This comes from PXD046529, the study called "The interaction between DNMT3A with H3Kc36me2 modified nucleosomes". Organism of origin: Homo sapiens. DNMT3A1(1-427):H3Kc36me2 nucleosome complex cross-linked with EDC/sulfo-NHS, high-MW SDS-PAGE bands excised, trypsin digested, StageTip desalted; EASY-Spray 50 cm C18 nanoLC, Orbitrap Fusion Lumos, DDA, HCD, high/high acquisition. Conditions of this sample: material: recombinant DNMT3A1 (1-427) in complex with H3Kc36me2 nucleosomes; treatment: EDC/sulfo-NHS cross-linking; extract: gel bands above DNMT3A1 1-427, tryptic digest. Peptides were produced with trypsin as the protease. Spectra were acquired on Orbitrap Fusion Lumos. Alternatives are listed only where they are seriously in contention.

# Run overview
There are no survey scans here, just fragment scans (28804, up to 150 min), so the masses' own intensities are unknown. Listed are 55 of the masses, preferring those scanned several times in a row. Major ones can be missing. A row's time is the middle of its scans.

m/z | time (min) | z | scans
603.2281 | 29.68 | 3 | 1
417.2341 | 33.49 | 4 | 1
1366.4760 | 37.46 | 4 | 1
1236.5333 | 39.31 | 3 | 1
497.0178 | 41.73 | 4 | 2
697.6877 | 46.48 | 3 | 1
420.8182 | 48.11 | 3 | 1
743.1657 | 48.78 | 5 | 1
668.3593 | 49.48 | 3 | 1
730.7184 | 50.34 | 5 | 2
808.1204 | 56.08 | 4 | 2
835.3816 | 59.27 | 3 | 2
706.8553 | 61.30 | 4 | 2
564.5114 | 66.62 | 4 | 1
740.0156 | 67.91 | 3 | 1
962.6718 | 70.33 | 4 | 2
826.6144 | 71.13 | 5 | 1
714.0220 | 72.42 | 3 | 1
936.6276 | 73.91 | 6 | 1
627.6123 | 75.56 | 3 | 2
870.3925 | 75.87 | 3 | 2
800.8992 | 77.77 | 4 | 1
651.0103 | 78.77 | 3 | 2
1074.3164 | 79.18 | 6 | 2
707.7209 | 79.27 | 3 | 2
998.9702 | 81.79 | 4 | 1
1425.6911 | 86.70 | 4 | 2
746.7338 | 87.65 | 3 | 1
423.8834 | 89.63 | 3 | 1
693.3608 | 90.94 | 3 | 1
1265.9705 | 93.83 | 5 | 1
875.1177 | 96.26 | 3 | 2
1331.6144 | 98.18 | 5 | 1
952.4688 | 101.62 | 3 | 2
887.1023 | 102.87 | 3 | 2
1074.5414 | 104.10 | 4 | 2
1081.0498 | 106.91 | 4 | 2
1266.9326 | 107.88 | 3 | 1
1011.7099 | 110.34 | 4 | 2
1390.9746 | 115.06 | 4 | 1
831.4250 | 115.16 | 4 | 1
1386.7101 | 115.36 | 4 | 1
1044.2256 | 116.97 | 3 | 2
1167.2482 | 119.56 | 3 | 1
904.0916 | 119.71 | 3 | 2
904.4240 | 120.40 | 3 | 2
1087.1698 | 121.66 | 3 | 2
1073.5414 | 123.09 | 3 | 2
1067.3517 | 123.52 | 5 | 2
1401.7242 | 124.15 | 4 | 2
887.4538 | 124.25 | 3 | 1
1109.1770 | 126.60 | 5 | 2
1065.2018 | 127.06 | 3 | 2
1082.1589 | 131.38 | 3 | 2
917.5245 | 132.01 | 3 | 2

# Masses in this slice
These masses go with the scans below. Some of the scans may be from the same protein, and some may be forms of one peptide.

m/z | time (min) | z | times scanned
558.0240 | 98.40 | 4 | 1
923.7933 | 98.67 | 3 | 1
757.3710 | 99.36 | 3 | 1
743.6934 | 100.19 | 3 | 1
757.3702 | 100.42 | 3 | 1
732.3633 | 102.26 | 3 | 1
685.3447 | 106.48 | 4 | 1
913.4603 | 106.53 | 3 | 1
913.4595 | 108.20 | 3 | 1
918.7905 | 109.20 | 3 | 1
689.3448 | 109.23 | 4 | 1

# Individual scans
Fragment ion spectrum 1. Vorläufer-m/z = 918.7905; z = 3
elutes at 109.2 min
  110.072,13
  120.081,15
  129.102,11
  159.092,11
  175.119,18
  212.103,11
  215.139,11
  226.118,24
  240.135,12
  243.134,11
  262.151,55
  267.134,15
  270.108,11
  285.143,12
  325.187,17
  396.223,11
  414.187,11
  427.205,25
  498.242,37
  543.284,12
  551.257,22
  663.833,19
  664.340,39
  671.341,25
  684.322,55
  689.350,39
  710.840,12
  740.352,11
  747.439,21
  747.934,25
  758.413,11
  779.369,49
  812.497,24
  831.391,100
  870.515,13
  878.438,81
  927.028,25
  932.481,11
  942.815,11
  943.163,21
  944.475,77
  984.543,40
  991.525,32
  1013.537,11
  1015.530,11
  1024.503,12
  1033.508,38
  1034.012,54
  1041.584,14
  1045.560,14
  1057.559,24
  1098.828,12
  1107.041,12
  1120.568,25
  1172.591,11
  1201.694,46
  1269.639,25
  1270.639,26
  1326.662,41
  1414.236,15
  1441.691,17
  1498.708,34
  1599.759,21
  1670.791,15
What each peak is: {"y1": 175.119, "y3": 427.205, "y4": 498.242, "y5": 684.322, "y6": 831.391, "y7": 944.475, "y8": 1057.559, "y9": 1172.591, "y10": 1269.639, "y11": 1326.662, "y11 2+": 663.833, "y12": 1441.691, "y13": 1498.708, "y14": 1599.759, "y15": 1670.791, "y19 2+": 1033.508, "y20 2+": 1107.041, "b2": 285.143, "b3": 414.187, "b5": 689.350, "b8": 1013.537, "y19-H2O 2+": 1024.503, "b2-H2O": 267.134, "b5-H2O": 671.341, "int PQ": 226.118, "int DGP": 270.108, "int PQV": 325.187, "int PQVA": 396.223, "imm H": 110.072, "imm F": 120.081, "imm W": 159.092, "y19 2+ M+1": 1034.012, "y10 M+1": 1270.639}
Match: [Acetyl]-LEEKFPQVAATGDGPDIIFWAHDR
Est. probability: 90%

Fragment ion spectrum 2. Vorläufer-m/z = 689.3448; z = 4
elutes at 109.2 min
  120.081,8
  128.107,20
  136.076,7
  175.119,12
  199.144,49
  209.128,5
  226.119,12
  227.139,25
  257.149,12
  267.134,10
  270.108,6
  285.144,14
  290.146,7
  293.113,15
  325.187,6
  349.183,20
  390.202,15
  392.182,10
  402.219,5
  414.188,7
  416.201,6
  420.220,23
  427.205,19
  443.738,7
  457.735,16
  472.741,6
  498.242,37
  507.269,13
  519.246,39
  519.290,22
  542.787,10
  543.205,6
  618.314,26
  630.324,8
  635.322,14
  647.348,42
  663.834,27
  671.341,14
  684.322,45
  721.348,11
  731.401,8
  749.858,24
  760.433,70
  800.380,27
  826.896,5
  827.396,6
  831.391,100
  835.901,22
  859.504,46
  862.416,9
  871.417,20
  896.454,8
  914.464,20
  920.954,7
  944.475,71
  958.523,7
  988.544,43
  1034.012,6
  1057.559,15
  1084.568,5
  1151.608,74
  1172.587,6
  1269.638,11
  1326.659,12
The same neutral mass as scan 1, in a different charge state and at about the same time. The peaks in common include scan 1's y5, y6, y7, y8, y9, y10, y11 and y11 2+.
What each peak is: {"y1": 175.119, "y2": 290.146, "y3": 427.205, "y4": 498.242, "y5": 684.322, "y6": 831.391, "y6 2+": 416.201, "y7": 944.475, "y7 2+": 472.741, "y8": 1057.559, "y9": 1172.587, "y10": 1269.638, "y10 2+": 635.322, "y11": 1326.659, "y11 2+": 663.834, "y12 2+": 721.348, "y13 2+": 749.858, "y14 2+": 800.380, "y15 2+": 835.901, "y16 2+": 871.417, "y17 2+": 920.954, "y22 4+": 618.314, "b2": 285.144, "b3": 414.188, "b7": 914.464, "b7 2+": 457.735, "b8 2+": 507.269, "b9": 1084.568, "b9 2+": 542.787, "y15-H2O 2+": 826.896, "y16-H2O 2+": 862.416, "b2-H2O": 267.134, "b5-H2O": 671.341, "b7-H2O": 896.454, "a1": 128.107, "a2": 257.149, "int PQ": 226.119, "int DGP": 270.108, "int PQV": 325.187, "imm F": 120.081, "y15-H2O 2+ M+1": 827.396}
Match: [Acetyl]-LEEKFPQVAATGDGPDIIFWAHDR
Est. probability: 75%

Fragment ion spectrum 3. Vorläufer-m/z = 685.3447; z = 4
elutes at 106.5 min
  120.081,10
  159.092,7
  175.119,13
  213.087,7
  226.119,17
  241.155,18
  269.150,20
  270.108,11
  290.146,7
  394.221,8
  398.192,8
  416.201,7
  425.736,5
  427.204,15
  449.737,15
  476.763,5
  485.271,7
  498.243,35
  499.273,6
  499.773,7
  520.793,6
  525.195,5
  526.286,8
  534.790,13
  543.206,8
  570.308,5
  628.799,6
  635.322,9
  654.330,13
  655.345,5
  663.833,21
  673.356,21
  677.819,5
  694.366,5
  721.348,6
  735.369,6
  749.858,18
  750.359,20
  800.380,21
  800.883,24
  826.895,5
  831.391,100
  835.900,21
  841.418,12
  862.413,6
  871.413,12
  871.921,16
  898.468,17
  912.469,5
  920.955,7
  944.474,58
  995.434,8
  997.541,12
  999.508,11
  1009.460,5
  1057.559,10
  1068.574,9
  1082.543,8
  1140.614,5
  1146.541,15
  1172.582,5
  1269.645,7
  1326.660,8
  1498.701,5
Against scan 1, this peptide measures about 16.00 Da lighter. Recurring here: scan 1's y6, y7, y8, y9, y10, y11, y11 2+ and y13. Shifted by that mass: that scan's b2 to 269.150, b3 to 398.192, b5 to 673.356, b8 to 997.541.
What each peak is: {"y1": 175.119, "y2": 290.146, "y3": 427.204, "y4": 498.243, "y6": 831.391, "y6 2+": 416.201, "y7": 944.474, "y8": 1057.559, "y9": 1172.582, "y10": 1269.645, "y10 2+": 635.322, "y11": 1326.660, "y11 2+": 663.833, "y12 2+": 721.348, "y13": 1498.701, "y13 2+": 749.858, "y14 2+": 800.380, "y15 2+": 835.900, "y16 2+": 871.413, "y17 2+": 920.955, "b2": 269.150, "b3": 398.192, "b4": 526.286, "b5": 673.356, "b7": 898.468, "b7 2+": 449.737, "b8": 997.541, "b8 2+": 499.273, "b9": 1068.574, "b9 2+": 534.790, "b10 2+": 570.308, "b14 2+": 735.369, "y15-H2O 2+": 826.895, "y16-H2O 2+": 862.413, "b5-H2O": 655.345, "a2": 241.155, "int PD": 213.087, "int PQ": 226.119, "int DGP": 270.108, "imm F": 120.081, "imm W": 159.092, "b8 2+ M+1": 499.773, "y13 2+ M+1": 750.359, "y14 2+ M+1": 800.883, "y16 2+ M+1": 871.921}
Match: [Delta:H(2)C(2)]-LEEKFPQVAATGDGPDIIFWAHDR
Est. probability: 75%

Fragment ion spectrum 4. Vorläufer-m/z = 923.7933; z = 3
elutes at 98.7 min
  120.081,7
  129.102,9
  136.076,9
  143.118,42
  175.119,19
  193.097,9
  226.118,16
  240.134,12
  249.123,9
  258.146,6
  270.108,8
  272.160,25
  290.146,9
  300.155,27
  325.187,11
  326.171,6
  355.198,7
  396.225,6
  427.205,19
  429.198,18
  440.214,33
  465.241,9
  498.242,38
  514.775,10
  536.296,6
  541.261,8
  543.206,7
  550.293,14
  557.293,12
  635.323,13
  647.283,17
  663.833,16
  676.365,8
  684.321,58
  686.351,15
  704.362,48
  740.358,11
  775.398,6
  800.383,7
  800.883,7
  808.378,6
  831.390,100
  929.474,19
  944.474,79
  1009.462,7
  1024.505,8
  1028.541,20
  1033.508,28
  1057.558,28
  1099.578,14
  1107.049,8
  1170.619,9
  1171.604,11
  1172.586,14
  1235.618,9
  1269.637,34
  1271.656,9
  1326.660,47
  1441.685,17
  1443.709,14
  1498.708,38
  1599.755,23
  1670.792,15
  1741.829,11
Relative to scan 1, this peptide measures about 15.01 Da heavier. Recurring here: that scan's y11, y11 2+, y12, y13, y14, y15, y19 2+ and y20 2+. Shifted by that mass: that scan's b2 to 300.155, b3 to 429.198, b5 to 704.362, b8 to 1028.541.
What each peak is: {"y1": 175.119, "y2": 290.146, "y3": 427.205, "y4": 498.242, "y5": 684.321, "y6": 831.390, "y7": 944.474, "y8": 1057.558, "y9": 1172.586, "y10": 1269.637, "y10 2+": 635.323, "y11": 1326.660, "y11 2+": 663.833, "y12": 1441.685, "y13": 1498.708, "y14": 1599.755, "y14 2+": 800.383, "y15": 1670.792, "y16": 1741.829, "y19 2+": 1033.508, "y20 2+": 1107.049, "y22 2+": 1235.618, "b2": 300.155, "b3": 429.198, "b4": 557.293, "b5": 704.362, "b7": 929.474, "b7 2+": 465.241, "b8": 1028.541, "b8 2+": 514.775, "b9": 1099.578, "b9 2+": 550.293, "b10": 1170.619, "b11": 1271.656, "b13": 1443.709, "y19-H2O 2+": 1024.505, "b5-H2O": 686.351, "a1": 143.118, "a2": 272.160, "a5": 676.365, "int PQ": 226.118, "int EK-H2O": 240.134, "int EK": 258.146, "int DGP": 270.108, "int PQV": 325.187, "int PDI": 326.171, "int PQVA": 396.225, "imm F": 120.081, "y14 2+ M+1": 800.883}
Match: [Carbamidomethyl]-LEEKFPQVAATGDGPDIIFWAHDR
Est. probability: 60%
Not ruled out: LE[Carbamidomethyl]EKFPQVAATGDGPDIIFWAHDR (10%)
The site of the modification is ambiguous.

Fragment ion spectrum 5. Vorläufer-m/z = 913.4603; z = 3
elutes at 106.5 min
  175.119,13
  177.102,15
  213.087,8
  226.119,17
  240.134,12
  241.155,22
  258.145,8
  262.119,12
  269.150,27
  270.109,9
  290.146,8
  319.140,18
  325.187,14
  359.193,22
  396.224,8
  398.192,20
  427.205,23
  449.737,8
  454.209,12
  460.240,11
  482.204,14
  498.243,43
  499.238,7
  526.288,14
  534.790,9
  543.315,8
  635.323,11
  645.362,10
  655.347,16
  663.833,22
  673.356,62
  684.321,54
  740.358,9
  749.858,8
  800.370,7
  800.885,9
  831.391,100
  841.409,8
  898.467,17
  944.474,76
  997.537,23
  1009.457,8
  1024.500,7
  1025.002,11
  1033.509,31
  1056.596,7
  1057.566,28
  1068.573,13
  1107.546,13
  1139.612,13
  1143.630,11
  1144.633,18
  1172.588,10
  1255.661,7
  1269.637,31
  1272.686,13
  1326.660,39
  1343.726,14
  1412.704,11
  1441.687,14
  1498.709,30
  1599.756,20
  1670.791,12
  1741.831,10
Compared with scan 1, this peptide measures about 15.99 Da lighter. Recurring here: that scan's y10, y11, y11 2+, y12, y13, y14, y15 and y19 2+. Moved by the same mass: that scan's b2 to 269.150, b3 to 398.192, b5 to 673.356, b8 to 997.537.
What each peak is: {"y1": 175.119, "y2": 290.146, "y3": 427.205, "y4": 498.243, "y5": 684.321, "y6": 831.391, "y7": 944.474, "y8": 1057.566, "y9": 1172.588, "y10": 1269.637, "y10 2+": 635.323, "y11": 1326.660, "y11 2+": 663.833, "y12": 1441.687, "y13": 1498.709, "y13 2+": 749.858, "y14": 1599.756, "y15": 1670.791, "y16": 1741.831, "y19 2+": 1033.509, "b2": 269.150, "b3": 398.192, "b4": 526.288, "b5": 673.356, "b7": 898.467, "b7 2+": 449.737, "b8": 997.537, "b9": 1068.573, "b9 2+": 534.790, "b10": 1139.612, "b13": 1412.704, "b16 2+": 841.409, "y19-H2O 2+": 1024.500, "y19-NH3 2+": 1025.002, "b5-H2O": 655.347, "a2": 241.155, "a5": 645.362, "int PD": 213.087, "int PQ": 226.119, "int EK-H2O": 240.134, "int EK": 258.145, "int DGP": 270.109, "int PQV": 325.187, "int PQVA": 396.224}
Match: [Delta:H(2)C(2)]-LEEKFPQVAATGDGPDIIFWAHDR
Est. probability: 90%

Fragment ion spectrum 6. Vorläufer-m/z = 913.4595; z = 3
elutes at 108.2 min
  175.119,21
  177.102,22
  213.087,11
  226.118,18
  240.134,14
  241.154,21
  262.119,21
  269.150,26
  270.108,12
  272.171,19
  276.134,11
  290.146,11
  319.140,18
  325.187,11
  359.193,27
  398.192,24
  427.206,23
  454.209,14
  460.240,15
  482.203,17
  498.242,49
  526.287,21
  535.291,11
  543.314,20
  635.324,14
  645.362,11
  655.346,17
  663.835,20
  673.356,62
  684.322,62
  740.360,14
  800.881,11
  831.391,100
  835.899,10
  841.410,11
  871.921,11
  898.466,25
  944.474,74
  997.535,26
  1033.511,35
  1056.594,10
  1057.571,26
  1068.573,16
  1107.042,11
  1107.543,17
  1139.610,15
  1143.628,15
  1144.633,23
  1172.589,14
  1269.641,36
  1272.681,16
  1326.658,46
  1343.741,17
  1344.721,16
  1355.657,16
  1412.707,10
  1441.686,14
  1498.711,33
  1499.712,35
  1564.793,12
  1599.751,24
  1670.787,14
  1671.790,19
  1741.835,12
The same precursor as scan 5, but 2 min later. Recurring here: that scan's y11, y11 2+, y12, y13, y14, y15, y16 and y19 2+.
What each peak is: {"y1": 175.119, "y2": 290.146, "y3": 427.206, "y4": 498.242, "y5": 684.322, "y6": 831.391, "y7": 944.474, "y9": 1172.589, "y10": 1269.641, "y10 2+": 635.324, "y11": 1326.658, "y11 2+": 663.835, "y12": 1441.686, "y13": 1498.711, "y14": 1599.751, "y15": 1670.787, "y15 2+": 835.899, "y16": 1741.835, "y19 2+": 1033.511, "y20 2+": 1107.042, "b2": 269.150, "b3": 398.192, "b4": 526.287, "b5": 673.356, "b7": 898.466, "b8": 997.535, "b9": 1068.573, "b10": 1139.610, "b13": 1412.707, "b16 2+": 841.410, "b5-H2O": 655.346, "a2": 241.154, "a5": 645.362, "int PD": 213.087, "int PQ": 226.118, "int DGP": 270.108, "int PQV": 325.187, "y20 2+ M+1": 1107.543, "y13 M+1": 1499.712, "y15 M+1": 1671.790}
Match: [Delta:H(2)C(2)]-LEEKFPQVAATGDGPDIIFWAHDR
Est. probability: 90%

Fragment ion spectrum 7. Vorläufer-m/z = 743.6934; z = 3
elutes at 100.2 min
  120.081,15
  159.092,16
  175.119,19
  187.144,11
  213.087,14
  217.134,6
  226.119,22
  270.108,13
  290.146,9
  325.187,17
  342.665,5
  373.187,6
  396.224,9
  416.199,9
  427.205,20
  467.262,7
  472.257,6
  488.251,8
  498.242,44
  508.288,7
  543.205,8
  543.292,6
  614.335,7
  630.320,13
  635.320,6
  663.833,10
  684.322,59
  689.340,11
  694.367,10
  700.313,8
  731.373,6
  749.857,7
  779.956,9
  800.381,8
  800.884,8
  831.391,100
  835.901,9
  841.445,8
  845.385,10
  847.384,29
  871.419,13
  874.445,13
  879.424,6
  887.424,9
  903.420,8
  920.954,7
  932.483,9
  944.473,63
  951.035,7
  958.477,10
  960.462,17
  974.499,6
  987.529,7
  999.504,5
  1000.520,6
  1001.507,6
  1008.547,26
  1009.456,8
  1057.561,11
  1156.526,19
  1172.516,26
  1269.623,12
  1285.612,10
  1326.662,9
Compared with scan 6, this peptide measures about 509.30 Da lighter. Shared peaks include that scan's y4, y5, y6, y7, y10 2+, y11, y11 2+ and y15 2+. Moved by the same mass: scan 6's b10 to 630.320 (b6 here), b13 to 903.420 (b9 here).
What each peak is: {"y1": 175.119, "y2": 290.146, "y3": 427.205, "y4": 498.242, "y5": 684.322, "y5 2+": 342.665, "y6": 831.391, "y6 2+": 416.199, "y7": 944.473, "y8": 1057.561, "y10 2+": 635.320, "y11": 1326.662, "y11 2+": 663.833, "y13 2+": 749.857, "y14 2+": 800.381, "y15 2+": 835.901, "y16 2+": 871.419, "y17 2+": 920.954, "b4": 488.251, "b6": 630.320, "b7": 731.373, "b9": 903.420, "b12": 1172.516, "b13": 1285.612, "int PD": 213.087, "int DGP": 270.108, "imm F": 120.081, "imm W": 159.092, "y14 2+ M+1": 800.884}
Match: FP[Oxidation]QVAATGDGPDIIFWAHDR
Est. probability: 70%

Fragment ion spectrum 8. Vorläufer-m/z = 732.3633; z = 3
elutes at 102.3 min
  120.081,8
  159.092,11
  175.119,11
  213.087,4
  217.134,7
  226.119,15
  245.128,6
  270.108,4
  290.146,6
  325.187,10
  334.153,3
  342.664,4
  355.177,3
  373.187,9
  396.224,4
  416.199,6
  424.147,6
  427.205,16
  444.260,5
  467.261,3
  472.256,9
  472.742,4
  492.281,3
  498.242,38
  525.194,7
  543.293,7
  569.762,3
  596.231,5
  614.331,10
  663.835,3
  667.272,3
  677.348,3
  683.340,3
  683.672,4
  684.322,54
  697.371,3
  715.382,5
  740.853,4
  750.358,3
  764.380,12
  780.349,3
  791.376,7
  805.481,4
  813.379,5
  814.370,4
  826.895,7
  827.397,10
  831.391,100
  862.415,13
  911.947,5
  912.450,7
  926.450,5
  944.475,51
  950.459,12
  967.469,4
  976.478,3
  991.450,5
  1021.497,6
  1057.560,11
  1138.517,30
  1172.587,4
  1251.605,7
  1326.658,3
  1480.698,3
Against scan 6, the neutral mass is about 543.29 Da lighter. Shared peaks include scan 6's y3, y4, y5, y6, y7, y9, y11 and y11 2+.
What each peak is: {"y1": 175.119, "y2": 290.146, "y3": 427.205, "y4": 498.242, "y5": 684.322, "y5 2+": 342.664, "y6": 831.391, "y6 2+": 416.199, "y7": 944.475, "y7 2+": 472.742, "y8": 1057.560, "y9": 1172.587, "y11": 1326.658, "y11 2+": 663.835, "y13": 1480.698, "y13 2+": 740.853, "y14 2+": 791.376, "y15 2+": 826.895, "y16 2+": 862.415, "y17 2+": 911.947, "y19 3+": 683.340, "b2": 245.128, "b3": 373.187, "b4": 472.256, "b5": 543.293, "b6": 614.331, "b7": 715.382, "b12": 1138.517, "b13": 1251.605, "y5-NH3 2+": 334.153, "y6-H2O": 813.379, "y6-NH3": 814.370, "y18-NH3 2+": 967.469, "b3-H2O": 355.177, "b7-H2O": 697.371, "a2": 217.134, "a4": 444.260, "int PD": 213.087, "int PQ": 226.119, "int GPD": 270.108, "int PQV": 325.187, "int PQVA": 396.224, "int PQVAA": 467.261, "imm F": 120.081, "imm W": 159.092, "y19 3+ M+1": 683.672, "y15 2+ M+1": 827.397, "y17 2+ M+1": 912.450}
Match: FPQVAATGD[Dehydrated]GPDIIFWAHDR
Est. probability: 85%

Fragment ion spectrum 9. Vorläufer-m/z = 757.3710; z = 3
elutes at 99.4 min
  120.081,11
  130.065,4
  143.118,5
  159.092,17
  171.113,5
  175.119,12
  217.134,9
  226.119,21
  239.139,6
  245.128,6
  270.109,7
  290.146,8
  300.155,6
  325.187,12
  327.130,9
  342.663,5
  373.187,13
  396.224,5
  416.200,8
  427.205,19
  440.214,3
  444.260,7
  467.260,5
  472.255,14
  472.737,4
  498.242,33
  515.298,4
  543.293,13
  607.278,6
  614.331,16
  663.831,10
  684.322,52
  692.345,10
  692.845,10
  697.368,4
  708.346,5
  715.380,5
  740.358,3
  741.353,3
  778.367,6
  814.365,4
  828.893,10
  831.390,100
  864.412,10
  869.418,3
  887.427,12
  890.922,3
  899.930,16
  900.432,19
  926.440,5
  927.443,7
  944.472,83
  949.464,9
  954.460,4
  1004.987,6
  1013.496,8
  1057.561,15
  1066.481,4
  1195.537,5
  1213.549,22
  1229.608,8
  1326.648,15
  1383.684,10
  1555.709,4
Against scan 8, this peptide measures about 75.02 Da heavier. Recurring here: scan 8's y4, y5, y5 2+, y6, y6 2+, y7, y7 2+ and y8. Moved by the same mass, divided by the ion's charge: that scan's b12 to 1213.549, y13 2+ to 778.367, y14 2+ to 828.893, y15 2+ to 864.412, y16 2+ to 899.930.
What each peak is: {"y1": 175.119, "y2": 290.146, "y3": 427.205, "y4": 498.242, "y5": 684.322, "y5 2+": 342.663, "y6": 831.390, "y6 2+": 416.200, "y7": 944.472, "y7 2+": 472.737, "y8": 1057.561, "y9": 1229.608, "y10 2+": 663.831, "y11": 1383.684, "y11 2+": 692.345, "y13 2+": 778.367, "y14 2+": 828.893, "y15 2+": 864.412, "y16 2+": 899.930, "y17 2+": 949.464, "y18 2+": 1013.496, "y19 3+": 708.346, "b2": 245.128, "b3": 373.187, "b4": 472.255, "b5": 543.293, "b6": 614.331, "b7": 715.380, "b9": 887.427, "b12": 1213.549, "y6-NH3": 814.365, "y7-NH3": 927.443, "y16-H2O 2+": 890.922, "y18-NH3 2+": 1004.987, "b7-H2O": 697.368, "b9-H2O": 869.418, "b10-H2O": 926.440, "b12-H2O": 1195.537, "a2": 217.134, "a4": 444.260, "a5": 515.298, "int VA-CO": 143.118, "int VA": 171.113, "int PQ": 226.119, "int PD[Carbamidomethyl]": 270.109, "int PQV": 325.187, "int GPD[Carbamidomethyl]": 327.130, "int PQVA": 396.224, "int GPD[Carbamidomethyl]I": 440.214, "int PQVAA": 467.260, "imm F": 120.081, "imm W": 159.092, "y11 2+ M+1": 692.845, "y16 2+ M+1": 900.432}
Match: FPQVAATGDGPD[Carbamidomethyl]IIFWAHDR
Est. probability: 85%

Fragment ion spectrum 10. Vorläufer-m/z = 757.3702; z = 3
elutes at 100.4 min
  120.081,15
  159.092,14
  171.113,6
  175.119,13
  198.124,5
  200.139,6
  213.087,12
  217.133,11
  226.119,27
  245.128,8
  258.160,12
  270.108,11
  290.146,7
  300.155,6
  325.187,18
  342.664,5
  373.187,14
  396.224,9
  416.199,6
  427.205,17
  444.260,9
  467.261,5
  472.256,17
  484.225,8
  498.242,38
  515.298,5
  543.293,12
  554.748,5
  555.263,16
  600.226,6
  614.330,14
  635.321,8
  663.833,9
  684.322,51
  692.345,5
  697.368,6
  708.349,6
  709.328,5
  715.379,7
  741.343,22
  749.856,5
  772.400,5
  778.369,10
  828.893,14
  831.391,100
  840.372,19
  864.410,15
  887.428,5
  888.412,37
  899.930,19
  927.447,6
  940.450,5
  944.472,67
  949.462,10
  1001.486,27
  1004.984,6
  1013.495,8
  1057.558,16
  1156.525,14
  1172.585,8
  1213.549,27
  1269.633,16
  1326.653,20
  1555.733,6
Same precursor as scan 9. A modification may sit on another residue here, which would move the fragments between the two sites. The peaks in common include scan 9's y8, y13 2+, y14 2+, y15 2+, y16 2+, y17 2+, y18 2+ and y19 3+.
What each peak is: {"y1": 175.119, "y2": 290.146, "y3": 427.205, "y4": 498.242, "y5": 684.322, "y5 2+": 342.664, "y6": 831.391, "y6 2+": 416.199, "y7": 944.472, "y8": 1057.558, "y9": 1172.585, "y10": 1269.633, "y10 2+": 635.321, "y11 2+": 663.833, "y12 2+": 749.856, "y13": 1555.733, "y13 2+": 778.369, "y14 2+": 828.893, "y15 2+": 864.410, "y16 2+": 899.930, "y17 2+": 949.462, "y18 2+": 1013.495, "y19 3+": 708.349, "b2": 245.128, "b3": 373.187, "b4": 472.256, "b5": 543.293, "b6": 614.330, "b7": 715.379, "b8": 772.400, "b12": 1213.549, "y7-NH3": 927.447, "y12-NH3 2+": 741.343, "y17-H2O 2+": 940.450, "y18-NH3 2+": 1004.984, "b7-H2O": 697.368, "a2": 217.133, "a4": 444.260, "a5": 515.298, "int VA": 171.113, "int PQ-CO": 198.124, "int PD": 213.087, "int PQ": 226.119, "int GPD": 270.108, "int PQV": 325.187, "int PQVA": 396.224, "int PQVAA": 467.261, "imm F": 120.081, "imm W": 159.092}
Match: FPQVAATGD[Carbamidomethyl]GPDIIFWAHDR
Est. probability: 70%

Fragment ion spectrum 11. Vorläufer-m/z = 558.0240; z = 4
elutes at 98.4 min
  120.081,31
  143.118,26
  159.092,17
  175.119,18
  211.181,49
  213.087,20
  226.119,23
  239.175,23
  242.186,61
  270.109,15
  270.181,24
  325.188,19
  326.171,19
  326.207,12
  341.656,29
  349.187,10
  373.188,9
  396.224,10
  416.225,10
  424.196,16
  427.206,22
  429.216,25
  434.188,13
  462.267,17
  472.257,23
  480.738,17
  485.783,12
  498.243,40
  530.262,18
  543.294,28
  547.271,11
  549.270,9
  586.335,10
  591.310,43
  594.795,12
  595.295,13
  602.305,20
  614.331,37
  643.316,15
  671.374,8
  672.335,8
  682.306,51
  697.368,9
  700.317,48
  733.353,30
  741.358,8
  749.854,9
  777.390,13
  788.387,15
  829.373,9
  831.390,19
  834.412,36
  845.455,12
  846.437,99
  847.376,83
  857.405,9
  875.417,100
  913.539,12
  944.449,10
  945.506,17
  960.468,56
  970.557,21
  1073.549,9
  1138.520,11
Relative to scan 9, this peptide measures about 41.02 Da lighter. Recurring here: scan 9's b3, b4, b5, b6, y1, y3 and y4. Shifted by that mass, divided by the ion's charge: that scan's y10 2+ to 643.316.
What each peak is: {"y1": 175.119, "y3": 427.206, "y4": 498.243, "y5": 700.317, "y6 2+": 424.196, "y7": 960.468, "y7 2+": 480.738, "y8": 1073.549, "y9 2+": 594.795, "y10 2+": 643.316, "y10 3+": 429.216, "b3": 373.188, "b4": 472.257, "b5": 543.294, "b6": 614.331, "b10": 944.449, "y5-H2O": 682.306, "y5-H2O 2+": 341.656, "y6-H2O": 829.373, "b7-H2O": 697.368, "b12-H2O": 1138.520, "a6": 586.335, "int PD": 213.087, "int PQ": 226.119, "int DGP": 270.109, "int PQV": 325.188, "int PDI": 326.171, "int PQVA": 396.224, "imm F": 120.081, "imm W": 159.092, "y9 2+ M+1": 595.295}
Match: FPQVAATGDGPDIIFW[Oxidation]AHDR
Est. probability: 90%

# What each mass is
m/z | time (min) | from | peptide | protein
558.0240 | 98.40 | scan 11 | FPQVAATGDGPDIIFW[Oxidation]AHDR | malE
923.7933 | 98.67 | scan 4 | [Carbamidomethyl]-LEEKFPQVAATGDGPDIIFWAHDR (uncertain) | malE, if the peptide is right
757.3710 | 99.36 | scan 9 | FPQVAATGDGPD[Carbamidomethyl]IIFWAHDR | malE
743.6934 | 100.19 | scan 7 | FP[Oxidation]QVAATGDGPDIIFWAHDR (uncertain) | malE, if the peptide is right
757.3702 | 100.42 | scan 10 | FPQVAATGD[Carbamidomethyl]GPDIIFWAHDR (uncertain) | malE, if the peptide is right
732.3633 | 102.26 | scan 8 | FPQVAATGD[Dehydrated]GPDIIFWAHDR | malE
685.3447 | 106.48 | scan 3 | [Delta:H(2)C(2)]-LEEKFPQVAATGDGPDIIFWAHDR (uncertain) | malE, if the peptide is right
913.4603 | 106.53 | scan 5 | [Delta:H(2)C(2)]-LEEKFPQVAATGDGPDIIFWAHDR | malE
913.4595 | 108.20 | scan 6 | [Delta:H(2)C(2)]-LEEKFPQVAATGDGPDIIFWAHDR | malE
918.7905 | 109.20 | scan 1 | [Acetyl]-LEEKFPQVAATGDGPDIIFWAHDR | malE
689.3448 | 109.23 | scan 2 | [Acetyl]-LEEKFPQVAATGDGPDIIFWAHDR (uncertain) | malE, if the peptide is right

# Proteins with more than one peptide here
- Scans 1, 5, 6, 8, 9 and 11: 2 peptides of Maltose/maltodextrin-binding periplasmic protein (malE, P0AEX9, Escherichia coli). These scans cover residues 69-92 of its 396 residues. Scans 2, 3, 4, 7 and 10 may belong here too.